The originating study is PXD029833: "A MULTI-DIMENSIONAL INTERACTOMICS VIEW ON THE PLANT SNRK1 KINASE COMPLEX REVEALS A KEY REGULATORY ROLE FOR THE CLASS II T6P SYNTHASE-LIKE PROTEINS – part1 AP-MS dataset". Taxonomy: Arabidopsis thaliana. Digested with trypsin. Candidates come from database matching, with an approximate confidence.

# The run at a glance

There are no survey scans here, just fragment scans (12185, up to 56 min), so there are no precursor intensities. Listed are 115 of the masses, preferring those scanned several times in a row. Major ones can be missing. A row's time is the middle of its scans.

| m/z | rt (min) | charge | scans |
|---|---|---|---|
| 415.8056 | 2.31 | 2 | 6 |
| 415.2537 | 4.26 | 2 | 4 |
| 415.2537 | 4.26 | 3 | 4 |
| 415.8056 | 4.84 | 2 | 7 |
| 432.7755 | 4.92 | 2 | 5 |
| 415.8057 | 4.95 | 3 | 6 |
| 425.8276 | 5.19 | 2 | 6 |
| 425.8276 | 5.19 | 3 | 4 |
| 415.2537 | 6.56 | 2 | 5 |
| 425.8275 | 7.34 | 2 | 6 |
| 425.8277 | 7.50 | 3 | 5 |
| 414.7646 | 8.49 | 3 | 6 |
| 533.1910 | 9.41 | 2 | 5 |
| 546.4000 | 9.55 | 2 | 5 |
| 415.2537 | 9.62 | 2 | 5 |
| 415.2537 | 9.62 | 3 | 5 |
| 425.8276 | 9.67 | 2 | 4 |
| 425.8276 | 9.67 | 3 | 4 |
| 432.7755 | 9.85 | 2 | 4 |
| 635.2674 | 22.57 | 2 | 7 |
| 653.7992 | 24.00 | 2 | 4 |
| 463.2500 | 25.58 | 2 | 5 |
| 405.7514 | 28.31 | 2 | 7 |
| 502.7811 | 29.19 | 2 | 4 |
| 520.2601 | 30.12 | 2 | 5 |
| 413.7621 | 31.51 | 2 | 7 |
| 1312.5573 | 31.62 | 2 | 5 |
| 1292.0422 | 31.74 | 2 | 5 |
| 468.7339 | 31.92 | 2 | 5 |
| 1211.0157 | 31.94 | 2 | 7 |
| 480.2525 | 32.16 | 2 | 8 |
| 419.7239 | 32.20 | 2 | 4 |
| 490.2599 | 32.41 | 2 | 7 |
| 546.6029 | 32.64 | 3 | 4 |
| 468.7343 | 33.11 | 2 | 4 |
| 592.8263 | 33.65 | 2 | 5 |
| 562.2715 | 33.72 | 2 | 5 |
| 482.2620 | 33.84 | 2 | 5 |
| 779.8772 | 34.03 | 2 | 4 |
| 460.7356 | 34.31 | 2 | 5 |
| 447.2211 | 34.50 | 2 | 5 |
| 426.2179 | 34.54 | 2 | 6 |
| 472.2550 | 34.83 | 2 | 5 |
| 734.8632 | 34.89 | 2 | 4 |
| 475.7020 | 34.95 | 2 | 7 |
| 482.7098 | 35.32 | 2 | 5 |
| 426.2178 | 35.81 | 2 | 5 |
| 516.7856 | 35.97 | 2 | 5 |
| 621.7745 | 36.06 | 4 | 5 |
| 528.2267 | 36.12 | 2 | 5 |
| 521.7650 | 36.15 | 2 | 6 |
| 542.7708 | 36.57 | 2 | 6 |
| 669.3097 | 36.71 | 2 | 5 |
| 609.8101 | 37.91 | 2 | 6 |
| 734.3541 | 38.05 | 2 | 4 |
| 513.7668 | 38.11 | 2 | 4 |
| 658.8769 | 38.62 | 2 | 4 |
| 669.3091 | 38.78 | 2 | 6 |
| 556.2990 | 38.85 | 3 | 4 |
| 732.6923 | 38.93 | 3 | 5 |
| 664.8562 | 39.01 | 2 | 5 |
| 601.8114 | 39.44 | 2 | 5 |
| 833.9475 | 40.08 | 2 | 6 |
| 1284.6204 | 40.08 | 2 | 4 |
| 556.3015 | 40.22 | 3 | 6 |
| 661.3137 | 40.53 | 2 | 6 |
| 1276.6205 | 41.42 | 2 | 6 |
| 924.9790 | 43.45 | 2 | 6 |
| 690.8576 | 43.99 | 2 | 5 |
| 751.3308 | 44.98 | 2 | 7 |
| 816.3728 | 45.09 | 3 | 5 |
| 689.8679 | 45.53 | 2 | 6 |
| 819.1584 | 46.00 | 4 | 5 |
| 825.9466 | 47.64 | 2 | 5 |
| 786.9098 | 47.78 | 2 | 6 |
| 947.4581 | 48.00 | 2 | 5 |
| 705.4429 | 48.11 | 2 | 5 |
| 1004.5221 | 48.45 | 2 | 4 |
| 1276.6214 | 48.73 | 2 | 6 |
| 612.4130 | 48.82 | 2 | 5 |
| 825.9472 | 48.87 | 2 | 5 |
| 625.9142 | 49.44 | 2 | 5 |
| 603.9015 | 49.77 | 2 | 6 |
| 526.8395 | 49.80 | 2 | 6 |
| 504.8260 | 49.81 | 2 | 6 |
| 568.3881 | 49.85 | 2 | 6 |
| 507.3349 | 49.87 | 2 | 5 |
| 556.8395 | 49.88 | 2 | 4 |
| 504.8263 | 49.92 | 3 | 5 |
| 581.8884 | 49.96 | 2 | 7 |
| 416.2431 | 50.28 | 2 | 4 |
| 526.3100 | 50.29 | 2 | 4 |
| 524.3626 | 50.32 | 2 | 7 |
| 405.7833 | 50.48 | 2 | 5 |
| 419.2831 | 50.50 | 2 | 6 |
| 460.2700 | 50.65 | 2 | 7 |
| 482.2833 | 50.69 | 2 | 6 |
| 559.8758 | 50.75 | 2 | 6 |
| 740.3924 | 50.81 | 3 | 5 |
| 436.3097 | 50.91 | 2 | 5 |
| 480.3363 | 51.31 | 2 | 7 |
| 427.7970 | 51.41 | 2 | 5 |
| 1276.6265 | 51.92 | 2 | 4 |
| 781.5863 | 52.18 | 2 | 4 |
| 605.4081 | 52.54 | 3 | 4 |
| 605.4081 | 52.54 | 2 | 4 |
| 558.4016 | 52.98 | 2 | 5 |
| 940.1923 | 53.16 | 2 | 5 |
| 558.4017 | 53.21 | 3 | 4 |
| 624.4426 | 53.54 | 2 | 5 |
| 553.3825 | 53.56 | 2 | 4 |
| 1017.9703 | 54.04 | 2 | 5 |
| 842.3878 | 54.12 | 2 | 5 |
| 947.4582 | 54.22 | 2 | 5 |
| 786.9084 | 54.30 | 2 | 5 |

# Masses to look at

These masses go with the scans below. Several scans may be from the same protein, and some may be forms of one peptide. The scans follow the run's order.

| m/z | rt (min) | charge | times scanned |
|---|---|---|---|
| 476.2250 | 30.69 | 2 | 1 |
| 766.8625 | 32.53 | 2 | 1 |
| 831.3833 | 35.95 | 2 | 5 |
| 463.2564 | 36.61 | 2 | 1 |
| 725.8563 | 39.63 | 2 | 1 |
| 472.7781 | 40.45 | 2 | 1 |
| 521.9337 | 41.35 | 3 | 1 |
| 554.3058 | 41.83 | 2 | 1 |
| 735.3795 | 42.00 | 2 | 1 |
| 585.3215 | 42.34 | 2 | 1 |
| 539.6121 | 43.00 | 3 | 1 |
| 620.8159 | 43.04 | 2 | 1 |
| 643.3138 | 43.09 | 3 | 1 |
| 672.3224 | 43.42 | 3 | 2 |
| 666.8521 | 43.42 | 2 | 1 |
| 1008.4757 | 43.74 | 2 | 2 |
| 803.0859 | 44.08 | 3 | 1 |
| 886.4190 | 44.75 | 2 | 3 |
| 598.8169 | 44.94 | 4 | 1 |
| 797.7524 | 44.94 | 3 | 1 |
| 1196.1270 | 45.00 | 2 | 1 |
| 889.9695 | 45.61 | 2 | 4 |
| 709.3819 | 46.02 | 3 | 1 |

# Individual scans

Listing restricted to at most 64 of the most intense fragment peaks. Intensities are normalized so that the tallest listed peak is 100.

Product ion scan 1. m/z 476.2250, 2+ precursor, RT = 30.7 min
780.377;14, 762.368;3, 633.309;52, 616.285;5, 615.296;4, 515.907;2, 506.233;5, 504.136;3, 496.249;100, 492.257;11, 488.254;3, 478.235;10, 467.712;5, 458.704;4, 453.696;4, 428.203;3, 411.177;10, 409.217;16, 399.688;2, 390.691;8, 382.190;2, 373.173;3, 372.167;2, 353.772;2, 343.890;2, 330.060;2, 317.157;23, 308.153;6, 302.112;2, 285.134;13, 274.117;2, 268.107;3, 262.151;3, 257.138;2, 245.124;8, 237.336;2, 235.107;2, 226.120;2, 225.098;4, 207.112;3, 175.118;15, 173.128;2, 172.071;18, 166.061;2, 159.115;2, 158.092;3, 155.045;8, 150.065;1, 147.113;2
Fragment annotation:
m/z 175.118: y1
m/z 262.151: y2
m/z 409.217: y3
m/z 496.249: y4
m/z 633.309: y5
m/z 317.157: y5 2+
m/z 780.377: y6
m/z 390.691: y6 2+
m/z 172.071: b2
m/z 158.092: y1-NH3
m/z 245.124: y2-NH3
m/z 478.235: y4-H2O
m/z 615.296: y5-H2O
m/z 616.285: y5-NH3
m/z 308.153: y5-H2O 2+
m/z 762.368: y6-H2O
m/z 155.045: b2-NH3
m/z 302.112: b3-NH3
m/z 467.712: parent-NH3 2+
m/z 207.112: int SF-CO
m/z 225.098: int HS
m/z 235.107: int SF
m/z 257.138: int FH-CO
m/z 285.134: int FH
m/z 372.167: int FHS
Suggested sequence: GNFHSFSR
Chance of being right: 0.99
Protein: Alpha,alpha-trehalose-phosphate synthase [UDP-forming] 5 (TPS5, O23617)

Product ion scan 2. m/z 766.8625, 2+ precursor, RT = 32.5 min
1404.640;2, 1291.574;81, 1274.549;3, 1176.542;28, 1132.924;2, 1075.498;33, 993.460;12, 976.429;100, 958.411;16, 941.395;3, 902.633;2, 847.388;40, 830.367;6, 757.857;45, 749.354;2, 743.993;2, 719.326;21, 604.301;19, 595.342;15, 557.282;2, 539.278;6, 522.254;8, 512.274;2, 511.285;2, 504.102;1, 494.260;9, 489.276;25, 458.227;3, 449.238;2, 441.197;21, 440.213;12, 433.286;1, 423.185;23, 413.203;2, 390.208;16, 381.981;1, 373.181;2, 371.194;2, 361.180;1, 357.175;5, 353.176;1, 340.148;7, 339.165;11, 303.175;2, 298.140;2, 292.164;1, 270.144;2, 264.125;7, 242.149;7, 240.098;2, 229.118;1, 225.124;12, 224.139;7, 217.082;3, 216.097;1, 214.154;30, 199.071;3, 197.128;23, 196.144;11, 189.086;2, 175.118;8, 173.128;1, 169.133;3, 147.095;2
Fragment annotation:
m/z 175.118: y1
m/z 303.175: y2
m/z 390.208: y3
m/z 489.276: y4
m/z 604.301: y5
m/z 719.326: y6
m/z 847.388: y7
m/z 976.429: y8
m/z 1075.498: y9
m/z 1176.542: y10
m/z 1291.574: y11
m/z 242.149: b2
m/z 357.175: b3
m/z 458.227: b4
m/z 373.181: y3-NH3
m/z 830.367: y7-NH3
m/z 958.411: y8-H2O
m/z 1274.549: y11-NH3
m/z 224.139: b2-H2O
m/z 225.124: b2-NH3
m/z 339.165: b3-H2O
m/z 340.148: b3-NH3
m/z 440.213: b4-H2O
m/z 441.197: b4-NH3
m/z 539.278: b5-H2O
m/z 214.154: a2
m/z 757.857: parent-H2O 2+
m/z 189.086: int DT-CO
m/z 199.071: int DT-H2O
m/z 216.097: int SQ
m/z 217.082: int DT
m/z 229.118: int ID
Suggested sequence: QIDTVEQDDVSQR
Chance of being right: 0.99
Protein: Alpha,alpha-trehalose-phosphate synthase [UDP-forming] 5 (TPS5, O23617)

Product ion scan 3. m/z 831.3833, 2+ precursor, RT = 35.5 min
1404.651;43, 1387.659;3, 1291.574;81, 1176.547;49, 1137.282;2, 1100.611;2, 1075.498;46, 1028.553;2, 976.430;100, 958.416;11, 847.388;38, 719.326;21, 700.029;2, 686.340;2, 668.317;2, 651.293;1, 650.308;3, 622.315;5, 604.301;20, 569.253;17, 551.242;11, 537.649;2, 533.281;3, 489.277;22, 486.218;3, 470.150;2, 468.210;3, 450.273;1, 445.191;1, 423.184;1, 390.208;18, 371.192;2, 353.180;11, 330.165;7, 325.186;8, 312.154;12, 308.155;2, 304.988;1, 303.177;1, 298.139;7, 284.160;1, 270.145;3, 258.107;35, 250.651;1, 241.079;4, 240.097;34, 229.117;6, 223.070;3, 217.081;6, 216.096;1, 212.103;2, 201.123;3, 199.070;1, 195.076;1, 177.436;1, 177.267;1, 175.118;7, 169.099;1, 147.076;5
Compared with scan 2, the neutral mass is about 129.04 Da heavier. Shared peaks include that scan's y4, y5, y6, y7, y8, y9, y10 and y11. Moved by the same mass: that scan's b2 to 371.192 (b3 here), b3 to 486.218 (b4 here).
Fragment annotation:
m/z 175.118: y1
m/z 303.177: y2
m/z 390.208: y3
m/z 489.277: y4
m/z 604.301: y5
m/z 719.326: y6
m/z 847.388: y7
m/z 976.430: y8
m/z 1075.498: y9
m/z 1176.547: y10
m/z 1291.574: y11
m/z 1404.651: y12
m/z 258.107: b2
m/z 371.192: b3
m/z 486.218: b4
m/z 686.340: b6
m/z 958.416: y8-H2O
m/z 240.097: b2-H2O
m/z 241.079: b2-NH3
m/z 353.180: b3-H2O
m/z 468.210: b4-H2O
m/z 569.253: b5-H2O
m/z 668.317: b6-H2O
m/z 199.070: int DT-H2O
m/z 201.123: int TV
m/z 216.096: int SQ
m/z 217.081: int DT
m/z 229.117: int ID
m/z 312.154: int IDT-H2O
m/z 330.165: int IDT
m/z 445.191: int DTVE
Suggested sequence: EQIDTVEQDDVSQR
Chance of being right: 0.99
Protein: Alpha,alpha-trehalose-phosphate synthase [UDP-forming] 5 (TPS5, O23617)

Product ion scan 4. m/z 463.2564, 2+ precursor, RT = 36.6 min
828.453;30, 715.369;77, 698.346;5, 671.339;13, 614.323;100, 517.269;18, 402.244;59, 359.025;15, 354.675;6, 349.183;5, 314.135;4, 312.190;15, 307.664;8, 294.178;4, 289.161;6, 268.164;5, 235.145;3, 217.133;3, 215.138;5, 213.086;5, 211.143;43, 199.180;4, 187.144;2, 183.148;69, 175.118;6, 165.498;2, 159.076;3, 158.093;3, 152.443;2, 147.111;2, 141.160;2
Fragment annotation:
m/z 175.118: y1
m/z 289.161: y3
m/z 402.244: y4
m/z 517.269: y5
m/z 614.323: y6
m/z 307.664: y6 2+
m/z 715.369: y7
m/z 828.453: y8
m/z 211.143: b2
m/z 312.190: b3
m/z 158.093: y1-NH3
m/z 698.346: y7-NH3
m/z 349.183: y7-H2O 2+
m/z 294.178: b3-H2O
m/z 183.148: a2
m/z 187.144: int LT-CO
m/z 213.086: int PD
m/z 215.138: int LT
m/z 314.135: int TPD
Suggested sequence: PLTPDLGGR
Chance of being right: 0.99
Protein: Alpha,alpha-trehalose-phosphate synthase [UDP-forming] 5 (TPS5, O23617)

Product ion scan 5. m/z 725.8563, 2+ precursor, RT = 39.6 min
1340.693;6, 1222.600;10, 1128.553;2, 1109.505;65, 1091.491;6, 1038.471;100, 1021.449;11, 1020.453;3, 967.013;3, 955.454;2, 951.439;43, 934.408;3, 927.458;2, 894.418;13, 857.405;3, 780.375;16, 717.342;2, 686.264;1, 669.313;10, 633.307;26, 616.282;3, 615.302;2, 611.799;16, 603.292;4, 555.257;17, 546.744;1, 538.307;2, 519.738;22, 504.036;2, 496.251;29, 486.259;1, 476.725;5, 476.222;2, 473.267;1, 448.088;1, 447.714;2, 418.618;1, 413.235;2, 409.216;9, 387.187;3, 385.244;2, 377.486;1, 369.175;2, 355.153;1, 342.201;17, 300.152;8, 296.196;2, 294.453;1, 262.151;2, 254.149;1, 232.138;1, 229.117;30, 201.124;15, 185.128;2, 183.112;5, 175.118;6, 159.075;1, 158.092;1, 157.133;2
Compared with scan 1, this peptide measures about 499.26 Da heavier. Recurring here: scan 1's y1, y2, y3, y4, y5 and y6.
Fragment annotation:
m/z 175.118: y1
m/z 262.151: y2
m/z 409.216: y3
m/z 496.251: y4
m/z 633.307: y5
m/z 780.375: y6
m/z 894.418: y7
m/z 447.714: y7 2+
m/z 951.439: y8
m/z 476.222: y8 2+
m/z 1038.471: y9
m/z 519.738: y9 2+
m/z 1109.505: y10
m/z 555.257: y10 2+
m/z 1222.600: y11
m/z 611.799: y11 2+
m/z 669.313: y12 2+
m/z 229.117: b2
m/z 342.201: b3
m/z 413.235: b4
m/z 955.454: b9
m/z 158.092: y1-NH3
m/z 615.302: y5-H2O
m/z 616.282: y5-NH3
m/z 934.408: y8-NH3
m/z 1020.453: y9-H2O
m/z 1021.449: y9-NH3
m/z 1091.491: y10-H2O
m/z 546.744: y10-NH3 2+
m/z 603.292: y11-NH3 2+
m/z 201.124: a2
m/z 385.244: a4
m/z 927.458: a9
m/z 717.342: parent-NH3 2+
m/z 157.133: int LA-CO
m/z 159.075: int AS
m/z 185.128: int LA
m/z 300.152: int DLA
m/z 387.187: int DLAS
Suggested sequence: LDLASGNFHSFSR
Chance of being right: 0.99
Protein: Alpha,alpha-trehalose-phosphate synthase [UDP-forming] 5 (TPS5, O23617)

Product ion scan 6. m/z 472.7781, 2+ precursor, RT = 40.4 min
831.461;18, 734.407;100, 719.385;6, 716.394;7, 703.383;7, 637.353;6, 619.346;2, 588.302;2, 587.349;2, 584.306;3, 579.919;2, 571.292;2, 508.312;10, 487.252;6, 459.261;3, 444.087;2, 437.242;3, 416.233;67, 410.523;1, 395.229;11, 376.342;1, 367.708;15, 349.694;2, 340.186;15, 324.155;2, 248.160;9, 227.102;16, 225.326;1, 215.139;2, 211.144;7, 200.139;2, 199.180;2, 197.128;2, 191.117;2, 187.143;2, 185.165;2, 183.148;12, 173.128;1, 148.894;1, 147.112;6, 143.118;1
Fragment annotation:
m/z 147.112: y1
m/z 248.160: y2
m/z 395.229: y3
m/z 508.312: y4
m/z 637.353: y5
m/z 734.407: y6
m/z 367.708: y6 2+
m/z 831.461: y7
m/z 416.233: y7 2+
m/z 211.144: b2
m/z 437.242: b4
m/z 619.346: y5-H2O
m/z 716.394: y6-H2O
m/z 183.148: a2
m/z 227.102: int PE
m/z 324.155: int PPE
m/z 340.186: int PEL
m/z 487.252: int PELF
m/z 584.306: int PPELF
m/z 588.302: int PELFT
Suggested sequence: IPPELFTK
Chance of being right: 0.99
Protein: Alpha,alpha-trehalose-phosphate synthase [UDP-forming] 5 (TPS5, O23617)

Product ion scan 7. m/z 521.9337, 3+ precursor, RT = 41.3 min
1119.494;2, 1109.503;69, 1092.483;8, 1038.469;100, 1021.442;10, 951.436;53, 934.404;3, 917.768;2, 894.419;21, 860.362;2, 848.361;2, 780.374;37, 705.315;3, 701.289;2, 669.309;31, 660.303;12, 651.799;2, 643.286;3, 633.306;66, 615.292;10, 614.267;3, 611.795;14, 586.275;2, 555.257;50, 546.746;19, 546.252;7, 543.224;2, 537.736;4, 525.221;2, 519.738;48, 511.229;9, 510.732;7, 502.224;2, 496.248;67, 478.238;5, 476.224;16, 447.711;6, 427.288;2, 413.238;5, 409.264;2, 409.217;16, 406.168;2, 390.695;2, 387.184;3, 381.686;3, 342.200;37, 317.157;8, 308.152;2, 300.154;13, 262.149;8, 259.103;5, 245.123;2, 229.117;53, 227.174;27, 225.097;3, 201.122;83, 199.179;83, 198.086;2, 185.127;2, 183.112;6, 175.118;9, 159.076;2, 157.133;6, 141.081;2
Against scan 5, the neutral mass is about 113.08 Da heavier. Shared peaks include scan 5's y8, y8 2+, y9, y9 2+, y10, y10 2+, y11 2+ and y12 2+. Shifted by that mass: scan 5's b2 to 342.200 (b3 here).
Fragment annotation:
m/z 175.118: y1
m/z 262.149: y2
m/z 409.217: y3
m/z 496.248: y4
m/z 633.306: y5
m/z 317.157: y5 2+
m/z 780.374: y6
m/z 894.419: y7
m/z 447.711: y7 2+
m/z 951.436: y8
m/z 476.224: y8 2+
m/z 1038.469: y9
m/z 519.738: y9 2+
m/z 1109.503: y10
m/z 555.257: y10 2+
m/z 611.795: y11 2+
m/z 669.309: y12 2+
m/z 227.174: b2
m/z 342.200: b3
m/z 245.123: y2-NH3
m/z 478.238: y4-H2O
m/z 615.292: y5-H2O
m/z 308.152: y5-H2O 2+
m/z 381.686: y6-H2O 2+
m/z 934.404: y8-NH3
m/z 1021.442: y9-NH3
m/z 510.732: y9-H2O 2+
m/z 511.229: y9-NH3 2+
m/z 1092.483: y10-NH3
m/z 546.252: y10-H2O 2+
m/z 546.746: y10-NH3 2+
m/z 660.303: y12-H2O 2+
m/z 199.179: a2
m/z 157.133: int LA-CO
m/z 159.076: int AS
m/z 185.127: int LA
m/z 201.122: int LD-CO
m/z 225.097: int HS
m/z 229.117: int LD
m/z 259.103: int SGN
m/z 300.154: int DLA
m/z 387.184: int DLAS
m/z 406.168: int SGNF
m/z 413.238: int LDLA
Suggested sequence: LLDLASGNFHSFSR
Chance of being right: 0.99
Protein: Alpha,alpha-trehalose-phosphate synthase [UDP-forming] 5 (TPS5, O23617)

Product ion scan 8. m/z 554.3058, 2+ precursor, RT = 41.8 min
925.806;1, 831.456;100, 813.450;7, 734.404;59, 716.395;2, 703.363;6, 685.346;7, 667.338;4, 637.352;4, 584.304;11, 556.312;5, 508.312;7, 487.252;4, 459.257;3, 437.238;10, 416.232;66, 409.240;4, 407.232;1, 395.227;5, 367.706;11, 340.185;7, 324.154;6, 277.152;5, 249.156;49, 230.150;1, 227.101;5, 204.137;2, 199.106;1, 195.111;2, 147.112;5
Compared with scan 6, this peptide measures about 163.06 Da heavier. Shared peaks include scan 6's y1, y3, y4, y5, y6, y6 2+, y7 and y7 2+.
Fragment annotation:
m/z 147.112: y1
m/z 395.227: y3
m/z 508.312: y4
m/z 637.352: y5
m/z 734.404: y6
m/z 367.706: y6 2+
m/z 831.456: y7
m/z 416.232: y7 2+
m/z 277.152: b2
m/z 230.150: y2-H2O
m/z 716.395: y6-H2O
m/z 813.450: y7-H2O
m/z 249.156: a2
m/z 195.111: int PP
m/z 199.106: int PE-CO
m/z 227.101: int PE
m/z 324.154: int PPE
m/z 340.185: int PEL
m/z 437.238: int IPPE
m/z 487.252: int PELF
m/z 584.304: int PPELF
Suggested sequence: YIPPELFTK
Chance of being right: 0.99
Protein: Alpha,alpha-trehalose-phosphate synthase [UDP-forming] 5 (TPS5, O23617)

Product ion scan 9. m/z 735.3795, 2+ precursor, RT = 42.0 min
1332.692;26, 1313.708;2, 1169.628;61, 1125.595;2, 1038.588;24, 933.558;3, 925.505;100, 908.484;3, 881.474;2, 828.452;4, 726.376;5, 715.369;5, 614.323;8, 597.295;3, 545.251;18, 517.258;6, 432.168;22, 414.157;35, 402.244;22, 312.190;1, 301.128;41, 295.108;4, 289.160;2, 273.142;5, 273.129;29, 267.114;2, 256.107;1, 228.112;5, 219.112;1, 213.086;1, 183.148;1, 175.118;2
Relative to scan 4, the neutral mass is about 544.25 Da heavier. The peaks in common include scan 4's y1, y3, y4, y6, y7 and y8.
Fragment annotation:
m/z 175.118: y1
m/z 289.160: y3
m/z 402.244: y4
m/z 614.323: y6
m/z 715.369: y7
m/z 828.452: y8
m/z 925.505: y9
m/z 1038.588: y10
m/z 1169.628: y11
m/z 1332.692: y12
m/z 301.128: b2
m/z 432.168: b3
m/z 545.251: b4
m/z 597.295: y6-NH3
m/z 908.484: y9-NH3
m/z 414.157: b3-H2O
m/z 517.258: a4
m/z 726.376: parent-H2O 2+
m/z 213.086: int PD
m/z 267.114: int YM-CO
m/z 295.108: int YM
m/z 312.190: int PLT
Suggested sequence: HYMLPLTPDLGGR
Chance of being right: 0.99
Protein: Alpha,alpha-trehalose-phosphate synthase [UDP-forming] 5 (TPS5, O23617)

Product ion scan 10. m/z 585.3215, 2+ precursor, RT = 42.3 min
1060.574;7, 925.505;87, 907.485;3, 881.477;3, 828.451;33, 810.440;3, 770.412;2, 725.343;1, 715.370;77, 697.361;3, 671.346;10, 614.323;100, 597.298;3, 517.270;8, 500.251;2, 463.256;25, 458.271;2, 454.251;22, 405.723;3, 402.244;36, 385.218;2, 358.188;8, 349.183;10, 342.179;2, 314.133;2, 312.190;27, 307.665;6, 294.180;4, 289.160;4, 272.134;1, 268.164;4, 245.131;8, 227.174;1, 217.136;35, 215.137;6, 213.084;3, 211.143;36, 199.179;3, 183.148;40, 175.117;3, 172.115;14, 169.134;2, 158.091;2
Relative to scan 4, the neutral mass is about 244.13 Da heavier. Recurring here: that scan's y1, y3, y4, y5, y6, y6 2+, y7 and y8.
Fragment annotation:
m/z 175.117: y1
m/z 289.160: y3
m/z 402.244: y4
m/z 517.270: y5
m/z 614.323: y6
m/z 307.665: y6 2+
m/z 715.370: y7
m/z 358.188: y7 2+
m/z 828.451: y8
m/z 925.505: y9
m/z 463.256: y9 2+
m/z 245.131: b2
m/z 342.179: b3
m/z 881.477: b8
m/z 158.091: y1-NH3
m/z 272.134: y3-NH3
m/z 385.218: y4-NH3
m/z 597.298: y6-NH3
m/z 697.361: y7-H2O
m/z 349.183: y7-H2O 2+
m/z 810.440: y8-H2O
m/z 405.723: y8-H2O 2+
m/z 454.251: y9-H2O 2+
m/z 217.136: a2
m/z 183.148: int LP-CO
m/z 211.143: int LP
m/z 213.084: int PD
m/z 215.137: int LT
m/z 294.180: int PLT-H2O
m/z 312.190: int PLT
m/z 314.133: int TPD
Suggested sequence: MLPLTPDLGGR
Chance of being right: 0.99
Protein: Alpha,alpha-trehalose-phosphate synthase [UDP-forming] 5 (TPS5, O23617)

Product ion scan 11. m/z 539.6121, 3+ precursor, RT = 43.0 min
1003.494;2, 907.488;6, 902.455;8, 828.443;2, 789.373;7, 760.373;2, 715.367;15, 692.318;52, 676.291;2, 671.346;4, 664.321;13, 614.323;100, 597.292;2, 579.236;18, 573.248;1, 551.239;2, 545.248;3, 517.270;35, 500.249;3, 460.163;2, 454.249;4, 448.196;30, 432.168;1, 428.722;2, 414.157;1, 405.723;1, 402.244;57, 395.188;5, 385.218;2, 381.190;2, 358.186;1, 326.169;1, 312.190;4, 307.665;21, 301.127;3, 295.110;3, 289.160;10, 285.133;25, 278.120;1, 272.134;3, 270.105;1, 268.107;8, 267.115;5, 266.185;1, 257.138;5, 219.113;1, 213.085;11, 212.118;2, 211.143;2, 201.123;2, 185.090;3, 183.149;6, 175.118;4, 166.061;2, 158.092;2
Relative to scan 9, this peptide measures about 147.07 Da heavier. The peaks in common include scan 9's y1, y3, y4, y6 and y7. Shifted by that mass: that scan's b2 to 448.196 (b3 here), b3 to 579.236 (b4 here), b4 to 692.318 (b5 here).
Fragment annotation:
m/z 175.118: y1
m/z 289.160: y3
m/z 402.244: y4
m/z 517.270: y5
m/z 614.323: y6
m/z 307.665: y6 2+
m/z 715.367: y7
m/z 358.186: y7 2+
m/z 285.133: b2
m/z 448.196: b3
m/z 579.236: b4
m/z 692.318: b5
m/z 789.373: b6
m/z 395.188: b6 2+
m/z 902.455: b7
m/z 1003.494: b8
m/z 158.092: y1-NH3
m/z 272.134: y3-NH3
m/z 385.218: y4-NH3
m/z 500.249: y5-NH3
m/z 597.292: y6-NH3
m/z 405.723: y8-H2O 2+
m/z 907.488: y9-H2O
m/z 454.249: y9-H2O 2+
m/z 257.138: a2
m/z 551.239: a4
m/z 664.321: a5
m/z 183.149: int LP-CO
m/z 185.090: int PD-CO
m/z 211.143: int LP
m/z 213.085: int PD
m/z 267.115: int YM-CO
m/z 295.110: int YM
m/z 301.127: int HY
m/z 312.190: int PLT
m/z 326.169: int PDL
m/z 432.168: int HYM
m/z 545.248: int HYML
Suggested sequence: FHYMLPLTPDLGGR
Chance of being right: 0.99
Protein: Alpha,alpha-trehalose-phosphate synthase [UDP-forming] 5 (TPS5, O23617)

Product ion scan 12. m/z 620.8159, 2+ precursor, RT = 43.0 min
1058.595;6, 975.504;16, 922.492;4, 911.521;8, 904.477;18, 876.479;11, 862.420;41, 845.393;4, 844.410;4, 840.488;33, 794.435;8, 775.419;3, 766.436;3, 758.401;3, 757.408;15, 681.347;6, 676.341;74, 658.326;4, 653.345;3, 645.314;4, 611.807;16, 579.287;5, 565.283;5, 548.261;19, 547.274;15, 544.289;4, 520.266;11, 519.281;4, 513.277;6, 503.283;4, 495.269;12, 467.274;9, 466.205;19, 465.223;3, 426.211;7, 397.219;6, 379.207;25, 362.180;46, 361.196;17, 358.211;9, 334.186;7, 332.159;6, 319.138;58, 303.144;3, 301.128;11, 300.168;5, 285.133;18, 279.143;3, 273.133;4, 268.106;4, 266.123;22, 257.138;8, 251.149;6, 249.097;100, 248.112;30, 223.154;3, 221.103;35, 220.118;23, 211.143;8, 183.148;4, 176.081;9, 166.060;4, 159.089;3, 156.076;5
Fragment annotation:
m/z 319.138: y2
m/z 466.205: y3
m/z 579.287: y4
m/z 676.341: y5
m/z 862.420: y6
m/z 975.504: y7
m/z 266.123: b2
m/z 379.207: b3
m/z 565.283: b4
m/z 775.419: b6
m/z 922.492: b7
m/z 301.128: y2-H2O
m/z 248.112: b2-H2O
m/z 249.097: b2-NH3
m/z 361.196: b3-H2O
m/z 362.180: b3-NH3
m/z 547.274: b4-H2O
m/z 548.261: b4-NH3
m/z 645.314: b5-NH3
m/z 757.408: b6-H2O
m/z 758.401: b6-NH3
m/z 904.477: b7-H2O
m/z 611.807: parent-H2O 2+
m/z 183.148: int PL-CO
m/z 211.143: int PL
m/z 223.154: int HL-CO
m/z 251.149: int HL
m/z 257.138: int FH-CO
m/z 285.133: int FH
m/z 300.168: int LW
m/z 358.211: int PLF
m/z 397.219: int LWP
m/z 495.269: int PLFH
m/z 544.289: int WPLF
m/z 159.089: W immonium
Suggested sequence: QHLWPLFHY
Chance of being right: 0.99
Protein: Alpha,alpha-trehalose-phosphate synthase [UDP-forming] 5 (TPS5, O23617)

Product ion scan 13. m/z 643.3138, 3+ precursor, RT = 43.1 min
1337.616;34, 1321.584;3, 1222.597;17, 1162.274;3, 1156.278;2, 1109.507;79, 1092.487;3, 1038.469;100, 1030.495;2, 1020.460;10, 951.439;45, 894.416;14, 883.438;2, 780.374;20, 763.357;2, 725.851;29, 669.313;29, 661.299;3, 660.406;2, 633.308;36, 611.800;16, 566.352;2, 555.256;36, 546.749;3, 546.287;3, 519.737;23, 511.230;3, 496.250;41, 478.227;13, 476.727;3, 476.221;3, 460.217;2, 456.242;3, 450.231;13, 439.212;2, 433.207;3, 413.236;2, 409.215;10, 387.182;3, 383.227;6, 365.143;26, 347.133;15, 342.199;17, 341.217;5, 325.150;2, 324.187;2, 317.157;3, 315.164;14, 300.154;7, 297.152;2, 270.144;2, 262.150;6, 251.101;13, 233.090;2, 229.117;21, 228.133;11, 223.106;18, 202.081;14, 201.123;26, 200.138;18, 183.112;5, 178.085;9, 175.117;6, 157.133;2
Compared with scan 7, the neutral mass is about 364.14 Da heavier. Recurring here: that scan's y8, y8 2+, y9, y9 2+, y10, y10 2+, y11 2+ and y12 2+.
Fragment annotation:
m/z 175.117: y1
m/z 262.150: y2
m/z 409.215: y3
m/z 496.250: y4
m/z 633.308: y5
m/z 317.157: y5 2+
m/z 780.374: y6
m/z 894.416: y7
m/z 951.439: y8
m/z 476.221: y8 2+
m/z 1038.469: y9
m/z 519.737: y9 2+
m/z 1109.507: y10
m/z 555.256: y10 2+
m/z 1222.597: y11
m/z 611.800: y11 2+
m/z 1337.616: y12
m/z 669.313: y12 2+
m/z 725.851: y13 2+
m/z 251.101: b2
m/z 365.143: b3
m/z 478.227: b4
m/z 763.357: y6-NH3
m/z 1020.460: y9-H2O
m/z 511.230: y9-NH3 2+
m/z 1092.487: y10-NH3
m/z 546.749: y10-NH3 2+
m/z 233.090: b2-H2O
m/z 347.133: b3-H2O
m/z 460.217: b4-H2O
m/z 223.106: a2
m/z 450.231: a4
m/z 200.138: int NL-CO
m/z 201.123: int LD-CO
m/z 202.081: int SN
m/z 228.133: int NL
m/z 229.117: int LD
m/z 297.152: int SNL-H2O
m/z 300.154: int DLA
m/z 315.164: int SNL
m/z 341.217: int NLL
m/z 342.199: int LLD
m/z 387.182: int DLAS
m/z 413.236: int LDLA
m/z 456.242: int NLLD
Suggested sequence: YSNLLDLASGNFHSFSR
Chance of being right: 0.99
Protein: Alpha,alpha-trehalose-phosphate synthase [UDP-forming] 5 (TPS5, O23617)

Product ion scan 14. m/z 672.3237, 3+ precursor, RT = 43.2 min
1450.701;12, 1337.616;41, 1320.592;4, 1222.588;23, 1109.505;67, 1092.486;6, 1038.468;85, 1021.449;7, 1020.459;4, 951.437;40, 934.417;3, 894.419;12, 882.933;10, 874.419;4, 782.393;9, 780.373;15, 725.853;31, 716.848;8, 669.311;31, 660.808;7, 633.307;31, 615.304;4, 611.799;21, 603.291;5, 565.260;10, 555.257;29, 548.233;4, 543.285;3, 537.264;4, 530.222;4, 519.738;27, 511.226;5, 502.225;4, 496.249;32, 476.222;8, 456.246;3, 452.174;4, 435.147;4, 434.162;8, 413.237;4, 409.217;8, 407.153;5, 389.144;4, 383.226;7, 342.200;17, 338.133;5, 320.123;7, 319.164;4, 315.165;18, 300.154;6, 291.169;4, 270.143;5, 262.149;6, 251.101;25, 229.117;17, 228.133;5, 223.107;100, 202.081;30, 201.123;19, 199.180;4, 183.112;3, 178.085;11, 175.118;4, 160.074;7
Relative to scan 13, this peptide measures about 87.03 Da heavier. Shared peaks include that scan's y9 2+, y10, y10 2+, y11, y11 2+, y12, y12 2+ and y13 2+. Shifted by that mass: scan 13's b2 to 338.133 (b3 here), b3 to 452.174 (b4 here), b4 to 565.260 (b5 here).
Fragment annotation:
m/z 175.118: y1
m/z 262.149: y2
m/z 409.217: y3
m/z 496.249: y4
m/z 633.307: y5
m/z 780.373: y6
m/z 894.419: y7
m/z 951.437: y8
m/z 476.222: y8 2+
m/z 1038.468: y9
m/z 519.738: y9 2+
m/z 1109.505: y10
m/z 555.257: y10 2+
m/z 1222.588: y11
m/z 611.799: y11 2+
m/z 1337.616: y12
m/z 669.311: y12 2+
m/z 1450.701: y13
m/z 725.853: y13 2+
m/z 782.393: y14 2+
m/z 882.933: y16 2+
m/z 251.101: b2
m/z 338.133: b3
m/z 452.174: b4
m/z 565.260: b5
m/z 934.417: y8-NH3
m/z 1020.459: y9-H2O
m/z 1021.449: y9-NH3
m/z 511.226: y9-NH3 2+
m/z 1092.486: y10-NH3
m/z 603.291: y11-NH3 2+
m/z 1320.592: y12-NH3
m/z 716.848: y13-H2O 2+
m/z 874.419: y16-NH3 2+
m/z 320.123: b3-H2O
m/z 434.162: b4-H2O
m/z 435.147: b4-NH3
m/z 548.233: b5-NH3
m/z 223.107: a2
m/z 537.264: a5
m/z 201.123: int LD-CO
m/z 202.081: int SN
m/z 228.133: int NL
m/z 229.117: int LD
m/z 300.154: int DLA
m/z 315.165: int SNL
m/z 342.200: int LLD
m/z 413.237: int LDLA
Suggested sequence: SYSNLLDLASGNFHSFSR
Chance of being right: 0.99
Protein: Alpha,alpha-trehalose-phosphate synthase [UDP-forming] 5 (TPS5, O23617)

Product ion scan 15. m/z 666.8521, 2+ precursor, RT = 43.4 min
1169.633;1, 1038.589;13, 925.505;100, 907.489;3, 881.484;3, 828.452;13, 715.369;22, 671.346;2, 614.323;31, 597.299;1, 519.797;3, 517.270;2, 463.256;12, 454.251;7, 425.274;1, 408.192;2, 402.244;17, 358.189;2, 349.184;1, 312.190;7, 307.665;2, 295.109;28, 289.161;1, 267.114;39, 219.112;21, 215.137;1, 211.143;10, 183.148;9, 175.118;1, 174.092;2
Relative to scan 9, this peptide measures about 137.05 Da lighter. Recurring here: that scan's y3, y4, y6, y7, y8, y9, y10 and y11. Shifted by that mass: that scan's b3 to 295.109 (b2 here), b4 to 408.192 (b3 here).
Fragment annotation:
m/z 175.118: y1
m/z 289.161: y3
m/z 402.244: y4
m/z 517.270: y5
m/z 614.323: y6
m/z 307.665: y6 2+
m/z 715.369: y7
m/z 358.189: y7 2+
m/z 828.452: y8
m/z 925.505: y9
m/z 463.256: y9 2+
m/z 1038.589: y10
m/z 519.797: y10 2+
m/z 1169.633: y11
m/z 295.109: b2
m/z 408.192: b3
m/z 597.299: y6-NH3
m/z 349.184: y7-H2O 2+
m/z 907.489: y9-H2O
m/z 454.251: y9-H2O 2+
m/z 267.114: a2
m/z 183.148: int LP-CO
m/z 211.143: int LP
m/z 215.137: int LT
m/z 312.190: int PLT
m/z 425.274: int LPLT
Suggested sequence: YMLPLTPDLGGR
Chance of being right: 0.99
Protein: Alpha,alpha-trehalose-phosphate synthase [UDP-forming] 5 (TPS5, O23617)

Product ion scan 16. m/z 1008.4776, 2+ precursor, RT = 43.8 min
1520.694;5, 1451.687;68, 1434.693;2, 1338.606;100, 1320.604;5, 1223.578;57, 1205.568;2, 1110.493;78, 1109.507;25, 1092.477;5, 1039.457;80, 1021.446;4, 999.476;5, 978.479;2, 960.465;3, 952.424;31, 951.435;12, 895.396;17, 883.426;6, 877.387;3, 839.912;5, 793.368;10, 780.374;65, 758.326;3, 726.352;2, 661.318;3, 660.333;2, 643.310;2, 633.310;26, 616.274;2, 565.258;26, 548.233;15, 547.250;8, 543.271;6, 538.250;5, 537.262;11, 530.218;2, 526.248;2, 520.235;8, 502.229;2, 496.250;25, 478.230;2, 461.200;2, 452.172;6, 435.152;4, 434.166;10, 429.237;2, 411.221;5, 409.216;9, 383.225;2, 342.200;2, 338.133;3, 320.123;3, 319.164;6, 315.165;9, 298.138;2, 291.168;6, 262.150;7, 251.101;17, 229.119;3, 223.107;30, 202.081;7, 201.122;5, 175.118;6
Compared with scan 14, the neutral mass is about 0.99 Da heavier. Shared peaks include that scan's b4, b5, y1, y2, y3, y4, y5 and y6. Moved by the same mass, divided by the ion's charge: scan 14's y7 to 895.396, y8 to 952.424, y9 to 1039.457, y9 2+ to 520.235, y10 to 1110.493.
Fragment annotation:
m/z 175.118: y1
m/z 262.150: y2
m/z 409.216: y3
m/z 496.250: y4
m/z 633.310: y5
m/z 780.374: y6
m/z 895.396: y7
m/z 952.424: y8
m/z 1039.457: y9
m/z 520.235: y9 2+
m/z 1110.493: y10
m/z 1223.578: y11
m/z 1338.606: y12
m/z 1451.687: y13
m/z 726.352: y13 2+
m/z 839.912: y15 2+
m/z 883.426: y16 2+
m/z 251.101: b2
m/z 338.133: b3
m/z 452.172: b4
m/z 565.258: b5
m/z 793.368: b7
m/z 1520.694: b14
m/z 616.274: y5-NH3
m/z 877.387: y7-H2O
m/z 1021.446: y9-H2O
m/z 1092.477: y10-H2O
m/z 1205.568: y11-H2O
m/z 1320.604: y12-H2O
m/z 320.123: b3-H2O
m/z 434.166: b4-H2O
m/z 435.152: b4-NH3
m/z 547.250: b5-H2O
m/z 548.233: b5-NH3
m/z 660.333: b6-H2O
m/z 661.318: b6-NH3
m/z 960.465: b9-NH3
m/z 223.107: a2
m/z 537.262: a5
m/z 999.476: parent-H2O 2+
m/z 201.122: int LD-CO
m/z 202.081: int SN
m/z 229.119: int LD
m/z 315.165: int SNL
m/z 342.200: int LLD
m/z 478.230: int YSNL
Suggested sequence: SYSNLLDLASGN(+0.98)FHSFSR
Chance of being right: 0.99
Protein: Alpha,alpha-trehalose-phosphate synthase [UDP-forming] 5 (TPS5, O23617)

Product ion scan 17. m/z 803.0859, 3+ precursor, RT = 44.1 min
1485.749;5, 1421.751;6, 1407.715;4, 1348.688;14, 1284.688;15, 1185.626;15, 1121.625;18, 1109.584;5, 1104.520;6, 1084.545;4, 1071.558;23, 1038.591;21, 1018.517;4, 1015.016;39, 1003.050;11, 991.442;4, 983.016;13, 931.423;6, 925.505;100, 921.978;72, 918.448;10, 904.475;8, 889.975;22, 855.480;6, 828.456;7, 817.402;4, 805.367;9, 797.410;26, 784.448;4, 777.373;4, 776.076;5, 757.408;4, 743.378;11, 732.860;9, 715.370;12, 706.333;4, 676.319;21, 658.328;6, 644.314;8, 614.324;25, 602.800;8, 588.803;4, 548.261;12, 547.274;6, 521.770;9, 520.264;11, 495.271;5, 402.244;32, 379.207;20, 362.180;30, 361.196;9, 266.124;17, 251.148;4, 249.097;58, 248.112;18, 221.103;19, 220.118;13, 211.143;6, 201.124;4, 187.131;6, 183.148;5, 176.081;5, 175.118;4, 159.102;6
Against scan 11, this peptide measures about 790.42 Da heavier. The peaks in common include that scan's y1, y4, y6 and y7.
Fragment annotation:
m/z 175.118: y1
m/z 402.244: y4
m/z 614.324: y6
m/z 715.370: y7
m/z 828.456: y8
m/z 925.505: y9
m/z 1038.591: y10
m/z 1185.626: y11
m/z 1348.688: y12
m/z 1485.749: y13
m/z 743.378: y13 2+
m/z 921.978: y16 2+
m/z 1015.016: y17 2+
m/z 1071.558: y18 2+
m/z 266.124: b2
m/z 379.207: b3
m/z 1121.625: y11-CH4SO
m/z 1284.688: y12-CH4SO
m/z 1421.751: y13-CH4SO
m/z 889.975: y16-CH4SO 2+
m/z 983.016: y17-CH4SO 2+
m/z 248.112: b2-H2O
m/z 249.097: b2-NH3
m/z 361.196: b3-H2O
m/z 362.180: b3-NH3
m/z 547.274: b4-H2O
m/z 548.261: b4-NH3
m/z 757.408: b6-H2O
m/z 904.475: b7-H2O
m/z 521.770: b8-NH3 2+
m/z 602.800: b9-H2O 2+
m/z 676.319: b10-H2O 2+
m/z 732.860: b11-H2O 2+
m/z 797.410: parent-NH3 3+
m/z 183.148: int PL-CO
m/z 211.143: int PL
m/z 251.148: int HL
m/z 495.271: int PLFH
m/z 658.328: int PLFHY
m/z 805.367: int PLFHYM(+15.99)
Suggested sequence: QHLWPLFHYM(+15.99)LPLTPDLGGR
Chance of being right: 0.99
Protein: Alpha,alpha-trehalose-phosphate synthase [UDP-forming] 5 (TPS5, O23617)

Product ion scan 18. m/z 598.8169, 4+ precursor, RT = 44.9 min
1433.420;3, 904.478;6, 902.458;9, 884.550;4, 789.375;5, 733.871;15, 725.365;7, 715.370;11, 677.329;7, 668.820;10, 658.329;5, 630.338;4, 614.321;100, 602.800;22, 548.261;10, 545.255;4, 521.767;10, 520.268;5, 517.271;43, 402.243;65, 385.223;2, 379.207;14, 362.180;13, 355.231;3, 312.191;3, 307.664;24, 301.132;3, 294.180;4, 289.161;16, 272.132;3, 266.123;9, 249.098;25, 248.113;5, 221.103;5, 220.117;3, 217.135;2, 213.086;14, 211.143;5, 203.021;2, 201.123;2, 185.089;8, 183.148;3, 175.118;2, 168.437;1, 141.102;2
Fragment annotation:
m/z 175.118: y1
m/z 289.161: y3
m/z 402.243: y4
m/z 517.271: y5
m/z 614.321: y6
m/z 307.664: y6 2+
m/z 715.370: y7
m/z 266.123: b2
m/z 379.207: b3
m/z 677.329: b10 2+
m/z 733.871: b11 2+
m/z 272.132: y3-NH3
m/z 248.113: b2-H2O
m/z 249.098: b2-NH3
m/z 362.180: b3-NH3
m/z 548.261: b4-NH3
m/z 904.478: b7-H2O
m/z 521.767: b8-NH3 2+
m/z 602.800: b9-H2O 2+
m/z 668.820: b10-NH3 2+
m/z 183.148: int PL-CO
m/z 185.089: int PD-CO
m/z 211.143: int PL
m/z 213.086: int PD
m/z 294.180: int PLT-H2O
m/z 312.191: int PLT
m/z 545.255: int HYML
m/z 658.329: int PLFHY
m/z 789.375: int PLFHYM
Suggested sequence: QHLWPLFHYMLPLTPDLGGR at M+1
Chance of being right: 0.99
Protein: Alpha,alpha-trehalose-phosphate synthase [UDP-forming] 5 (TPS5, O23617)

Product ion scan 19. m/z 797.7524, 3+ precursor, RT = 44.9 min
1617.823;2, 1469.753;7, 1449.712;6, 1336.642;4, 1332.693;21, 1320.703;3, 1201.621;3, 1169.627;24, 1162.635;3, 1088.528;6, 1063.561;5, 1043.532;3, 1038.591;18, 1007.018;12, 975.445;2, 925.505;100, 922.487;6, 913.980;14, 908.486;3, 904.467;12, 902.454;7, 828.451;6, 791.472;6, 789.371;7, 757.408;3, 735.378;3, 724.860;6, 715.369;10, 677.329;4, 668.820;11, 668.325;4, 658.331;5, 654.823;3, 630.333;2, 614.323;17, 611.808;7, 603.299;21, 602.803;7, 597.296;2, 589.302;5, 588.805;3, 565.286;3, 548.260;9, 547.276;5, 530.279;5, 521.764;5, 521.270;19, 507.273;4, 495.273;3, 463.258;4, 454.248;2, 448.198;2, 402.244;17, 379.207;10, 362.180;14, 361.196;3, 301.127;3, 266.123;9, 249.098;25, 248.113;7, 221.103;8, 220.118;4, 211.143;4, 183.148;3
Against scan 17, this peptide measures about 16.00 Da lighter. Recurring here: scan 17's b2, b3, y4, y6, y7, y8, y9 and y10. Shifted by that mass, divided by the ion's charge: scan 17's y11 to 1169.627, y12 to 1332.693, y13 to 1469.753, y13 2+ to 735.378, y16 2+ to 913.980.
Fragment annotation:
m/z 402.244: y4
m/z 614.323: y6
m/z 715.369: y7
m/z 828.451: y8
m/z 925.505: y9
m/z 463.258: y9 2+
m/z 1038.591: y10
m/z 1169.627: y11
m/z 1332.693: y12
m/z 1469.753: y13
m/z 735.378: y13 2+
m/z 913.980: y16 2+
m/z 1007.018: y17 2+
m/z 1063.561: y18 2+
m/z 266.123: b2
m/z 379.207: b3
m/z 565.286: b4
m/z 922.487: b7
m/z 530.279: b8 2+
m/z 611.808: b9 2+
m/z 677.329: b10 2+
m/z 597.296: y6-NH3
m/z 908.486: y9-NH3
m/z 454.248: y9-H2O 2+
m/z 658.331: y12-NH3 2+
m/z 248.113: b2-H2O
m/z 249.098: b2-NH3
m/z 361.196: b3-H2O
m/z 362.180: b3-NH3
m/z 547.276: b4-H2O
m/z 548.260: b4-NH3
m/z 757.408: b6-H2O
m/z 521.270: b8-H2O 2+
m/z 521.764: b8-NH3 2+
m/z 602.803: b9-H2O 2+
m/z 603.299: b9-NH3 2+
m/z 668.325: b10-H2O 2+
m/z 668.820: b10-NH3 2+
m/z 1449.712: b11-NH3
m/z 724.860: b11-H2O 2+
m/z 1043.532: b17-NH3 2+
m/z 183.148: int PL-CO
m/z 211.143: int PL
m/z 301.127: int HY
m/z 448.198: int FHY
m/z 789.371: int PLFHYM
Suggested sequence: QHLWPLFHYMLPLTPDLGGR
Chance of being right: 0.99
Protein: Alpha,alpha-trehalose-phosphate synthase [UDP-forming] 5 (TPS5, O23617)

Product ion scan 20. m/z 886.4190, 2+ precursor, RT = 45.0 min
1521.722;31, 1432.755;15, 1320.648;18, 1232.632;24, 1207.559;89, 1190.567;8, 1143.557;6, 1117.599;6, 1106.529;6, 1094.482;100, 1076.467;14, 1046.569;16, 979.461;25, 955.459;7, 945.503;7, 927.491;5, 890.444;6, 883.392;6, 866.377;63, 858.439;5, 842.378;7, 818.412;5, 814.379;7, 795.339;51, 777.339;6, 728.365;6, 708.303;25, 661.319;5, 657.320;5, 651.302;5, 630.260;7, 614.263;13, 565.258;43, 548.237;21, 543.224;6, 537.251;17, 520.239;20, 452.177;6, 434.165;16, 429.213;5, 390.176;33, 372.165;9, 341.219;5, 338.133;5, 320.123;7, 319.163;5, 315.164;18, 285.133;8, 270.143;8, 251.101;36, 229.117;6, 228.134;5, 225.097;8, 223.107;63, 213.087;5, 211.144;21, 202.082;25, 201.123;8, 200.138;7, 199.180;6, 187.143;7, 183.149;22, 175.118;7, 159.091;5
Against scan 14, the neutral mass is about 243.13 Da lighter. The peaks in common include that scan's b2, b3, b4 and b5. Shifted by that mass: that scan's y5 to 390.176 (y3 here), y6 to 537.251 (y4 here), y8 to 708.303 (y6 here), y9 to 795.339 (y7 here), y10 to 866.377 (y8 here).
Fragment annotation:
m/z 390.176: y3
m/z 537.251: y4
m/z 708.303: y6
m/z 795.339: y7
m/z 866.377: y8
m/z 979.461: y9
m/z 1094.482: y10
m/z 1207.559: y11
m/z 1320.648: y12
m/z 1521.722: y14
m/z 251.101: b2
m/z 338.133: b3
m/z 452.177: b4
m/z 565.258: b5
m/z 372.165: y3-H2O
m/z 777.339: y7-H2O
m/z 1076.467: y10-H2O
m/z 320.123: b3-H2O
m/z 434.165: b4-H2O
m/z 548.237: b5-NH3
m/z 661.319: b6-NH3
m/z 223.107: a2
m/z 200.138: int NL-CO
m/z 201.123: int LD-CO
m/z 202.082: int SN
m/z 225.097: int HS
m/z 228.134: int NL
m/z 229.117: int LD
m/z 285.133: int FH
m/z 315.164: int SNL
m/z 341.219: int NLL
Suggested sequence: SYSNLLDLASGNFHSF
Chance of being right: 0.99
Protein: Alpha,alpha-trehalose-phosphate synthase [UDP-forming] 5 (TPS5, O23617)

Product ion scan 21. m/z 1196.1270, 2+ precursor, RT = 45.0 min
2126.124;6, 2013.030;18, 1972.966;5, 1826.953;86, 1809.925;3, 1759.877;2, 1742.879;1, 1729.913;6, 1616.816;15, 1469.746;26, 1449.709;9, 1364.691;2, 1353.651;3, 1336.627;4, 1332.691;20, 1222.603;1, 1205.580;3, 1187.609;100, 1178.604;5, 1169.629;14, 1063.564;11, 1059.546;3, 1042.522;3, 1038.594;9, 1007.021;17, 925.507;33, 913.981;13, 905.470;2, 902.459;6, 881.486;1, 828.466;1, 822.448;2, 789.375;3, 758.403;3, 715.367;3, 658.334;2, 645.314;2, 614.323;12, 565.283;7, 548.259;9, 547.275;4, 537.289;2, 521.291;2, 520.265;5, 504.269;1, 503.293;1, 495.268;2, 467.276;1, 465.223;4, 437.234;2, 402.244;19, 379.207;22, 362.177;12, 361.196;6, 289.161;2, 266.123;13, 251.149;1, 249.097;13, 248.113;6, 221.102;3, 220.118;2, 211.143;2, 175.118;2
Same neutral mass as scan 19, in a different charge state and at about the same time. The peaks in common include scan 19's y9, y10, y11, y12, y13, y16 2+, y17 2+ and y18 2+.
Fragment annotation:
m/z 175.118: y1
m/z 289.161: y3
m/z 402.244: y4
m/z 614.323: y6
m/z 715.367: y7
m/z 925.507: y9
m/z 1038.594: y10
m/z 1169.629: y11
m/z 1332.691: y12
m/z 1469.746: y13
m/z 1616.816: y14
m/z 1729.913: y15
m/z 1826.953: y16
m/z 913.981: y16 2+
m/z 2013.030: y17
m/z 1007.021: y17 2+
m/z 2126.124: y18
m/z 1063.564: y18 2+
m/z 266.123: b2
m/z 379.207: b3
m/z 565.283: b4
m/z 1059.546: b8
m/z 1222.603: b9
m/z 1353.651: b10
m/z 658.334: y12-NH3 2+
m/z 1809.925: y16-NH3
m/z 248.113: b2-H2O
m/z 249.097: b2-NH3
m/z 361.196: b3-H2O
m/z 362.177: b3-NH3
m/z 547.275: b4-H2O
m/z 548.259: b4-NH3
m/z 645.314: b5-NH3
m/z 905.470: b7-NH3
m/z 1042.522: b8-NH3
m/z 1205.580: b9-NH3
m/z 1336.627: b10-NH3
m/z 1449.709: b11-NH3
m/z 1972.966: b16-NH3
m/z 537.289: a4
m/z 1187.609: parent-NH3 2+
m/z 211.143: int PL
m/z 251.149: int HL
m/z 495.268: int PLFH
m/z 789.375: int PLFHYM
Suggested sequence: QHLWPLFHYMLPLTPDLGGR
Chance of being right: 0.99
Protein: Alpha,alpha-trehalose-phosphate synthase [UDP-forming] 5 (TPS5, O23617)

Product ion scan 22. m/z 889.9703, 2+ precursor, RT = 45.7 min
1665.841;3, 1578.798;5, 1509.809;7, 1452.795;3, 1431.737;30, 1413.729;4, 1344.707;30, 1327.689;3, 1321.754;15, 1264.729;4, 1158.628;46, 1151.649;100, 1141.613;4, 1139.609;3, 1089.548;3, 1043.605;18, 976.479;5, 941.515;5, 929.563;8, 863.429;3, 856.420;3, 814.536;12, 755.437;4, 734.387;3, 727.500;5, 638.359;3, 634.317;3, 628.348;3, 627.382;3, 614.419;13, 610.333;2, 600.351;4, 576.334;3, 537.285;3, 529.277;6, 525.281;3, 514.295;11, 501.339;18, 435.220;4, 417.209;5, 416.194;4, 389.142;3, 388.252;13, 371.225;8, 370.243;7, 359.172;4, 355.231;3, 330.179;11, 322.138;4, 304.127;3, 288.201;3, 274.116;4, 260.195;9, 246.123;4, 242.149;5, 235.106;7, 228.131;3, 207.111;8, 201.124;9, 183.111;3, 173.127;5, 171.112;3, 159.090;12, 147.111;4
Fragment annotation:
m/z 147.111: y1
m/z 260.195: y2
m/z 388.252: y3
m/z 501.339: y4
m/z 614.419: y5
m/z 727.500: y6
m/z 814.536: y7
m/z 929.563: y8
m/z 1043.605: y9
m/z 1158.628: y10
m/z 1344.707: y11
m/z 1431.737: y12
m/z 1578.798: y13
m/z 1665.841: y14
m/z 201.124: b2
m/z 435.220: b4
m/z 370.243: y3-H2O
m/z 371.225: y3-NH3
m/z 1141.613: y10-NH3
m/z 1327.689: y11-NH3
m/z 1413.729: y12-H2O
m/z 183.111: b2-H2O
m/z 330.179: b3-H2O
m/z 417.209: b4-H2O
m/z 173.127: a2
m/z 207.111: int SF-CO
m/z 235.106: int SF
m/z 242.149: int LQ
m/z 246.123: int SW-CO
m/z 274.116: int SW
m/z 304.127: int SFS-H2O
m/z 322.138: int SFS
m/z 355.231: int LLQ
m/z 389.142: int SWD
m/z 159.090: W immonium
Suggested sequence: LSFSWDNDSLLLQLK
Chance of being right: 0.99
Protein: Alpha,alpha-trehalose-phosphate synthase [UDP-forming] 5 (TPS5, O23617)

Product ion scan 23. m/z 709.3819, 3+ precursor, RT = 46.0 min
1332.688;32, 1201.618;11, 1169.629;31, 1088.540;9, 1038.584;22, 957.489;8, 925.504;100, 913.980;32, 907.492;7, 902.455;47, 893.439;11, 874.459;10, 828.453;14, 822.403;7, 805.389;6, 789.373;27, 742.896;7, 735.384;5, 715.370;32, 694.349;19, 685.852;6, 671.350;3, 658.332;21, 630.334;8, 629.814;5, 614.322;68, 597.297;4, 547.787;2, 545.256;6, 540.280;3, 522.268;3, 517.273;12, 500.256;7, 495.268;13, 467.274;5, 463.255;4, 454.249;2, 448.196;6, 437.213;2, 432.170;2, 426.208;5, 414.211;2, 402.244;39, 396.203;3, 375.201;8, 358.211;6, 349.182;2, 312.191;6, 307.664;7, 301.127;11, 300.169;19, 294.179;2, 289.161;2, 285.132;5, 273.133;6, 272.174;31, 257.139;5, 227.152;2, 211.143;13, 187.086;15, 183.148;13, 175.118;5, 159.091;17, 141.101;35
Relative to scan 19, the neutral mass is about 265.11 Da lighter. Recurring here: that scan's y8, y9, y9 2+, y10, y11, y12, y13 2+ and y16 2+. Moved by the same mass: that scan's b4 to 300.169 (b2 here).
Fragment annotation:
m/z 175.118: y1
m/z 289.161: y3
m/z 402.244: y4
m/z 517.273: y5
m/z 614.322: y6
m/z 307.664: y6 2+
m/z 715.370: y7
m/z 828.453: y8
m/z 925.504: y9
m/z 463.255: y9 2+
m/z 1038.584: y10
m/z 1169.629: y11
m/z 1332.688: y12
m/z 735.384: y13 2+
m/z 913.980: y16 2+
m/z 300.169: b2
m/z 957.489: b7
m/z 1088.540: b8
m/z 1201.618: b9
m/z 597.297: y6-NH3
m/z 349.182: y7-H2O 2+
m/z 907.492: y9-H2O
m/z 454.249: y9-H2O 2+
m/z 658.332: y12-NH3 2+
m/z 272.174: a2
m/z 183.148: int PL-CO
m/z 211.143: int PL
m/z 257.139: int FH-CO
m/z 273.133: int HY-CO
m/z 285.132: int FH
m/z 294.179: int PLT-H2O
m/z 301.127: int HY
m/z 312.191: int PLT
m/z 358.211: int PLF
m/z 432.170: int HYM
m/z 448.196: int FHY
m/z 495.268: int PLFH
m/z 789.373: int PLFHYM
m/z 159.091: W immonium
Suggested sequence: LWPLFHYMLPLTPDLGGR
Chance of being right: 0.99
Protein: Alpha,alpha-trehalose-phosphate synthase [UDP-forming] 5 (TPS5, O23617)

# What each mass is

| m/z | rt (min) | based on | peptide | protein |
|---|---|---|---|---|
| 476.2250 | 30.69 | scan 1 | GNFHSFSR | TPS5 |
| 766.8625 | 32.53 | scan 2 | QIDTVEQDDVSQR | TPS5 |
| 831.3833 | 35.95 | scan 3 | EQIDTVEQDDVSQR | TPS5 |
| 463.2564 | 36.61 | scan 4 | PLTPDLGGR | TPS5 |
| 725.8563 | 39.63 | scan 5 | LDLASGNFHSFSR | TPS5 |
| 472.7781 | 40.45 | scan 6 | IPPELFTK | TPS5 |
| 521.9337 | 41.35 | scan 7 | LLDLASGNFHSFSR | TPS5 |
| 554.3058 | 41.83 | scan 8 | YIPPELFTK | TPS5 |
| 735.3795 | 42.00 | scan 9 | HYMLPLTPDLGGR | TPS5 |
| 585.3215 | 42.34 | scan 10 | MLPLTPDLGGR | TPS5 |
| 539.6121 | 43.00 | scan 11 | FHYMLPLTPDLGGR | TPS5 |
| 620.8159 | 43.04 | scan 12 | QHLWPLFHY | TPS5 |
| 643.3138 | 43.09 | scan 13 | YSNLLDLASGNFHSFSR | TPS5 |
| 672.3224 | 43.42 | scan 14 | SYSNLLDLASGNFHSFSR | TPS5 |
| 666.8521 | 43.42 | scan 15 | YMLPLTPDLGGR | TPS5 |
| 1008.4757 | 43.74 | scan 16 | SYSNLLDLASGN(+0.98)FHSFSR | TPS5 |
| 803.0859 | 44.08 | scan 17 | QHLWPLFHYM(+15.99)LPLTPDLGGR | TPS5 |
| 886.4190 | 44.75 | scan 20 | SYSNLLDLASGNFHSF | TPS5 |
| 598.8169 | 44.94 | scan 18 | QHLWPLFHYMLPLTPDLGGR at M+1 | TPS5 |
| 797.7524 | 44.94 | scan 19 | QHLWPLFHYMLPLTPDLGGR | TPS5 |
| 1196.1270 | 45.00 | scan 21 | QHLWPLFHYMLPLTPDLGGR | TPS5 |
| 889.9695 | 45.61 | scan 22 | LSFSWDNDSLLLQLK | TPS5 |
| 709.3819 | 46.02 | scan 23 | LWPLFHYMLPLTPDLGGR | TPS5 |

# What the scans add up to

- Scans 1, 2, 3, 4, 5, 6, 7, 8, 9, 10, 11, 12, 13, 14, 15, 16, 17, 18, 19, 20, 21, 22 and 23: 19 peptides of Alpha,alpha-trehalose-phosphate synthase [UDP-forming] 5 (TPS5, O23617). These scans cover residues 5-22, 81-95, 112-125, 136-144 and 152-171 of its 862 residues.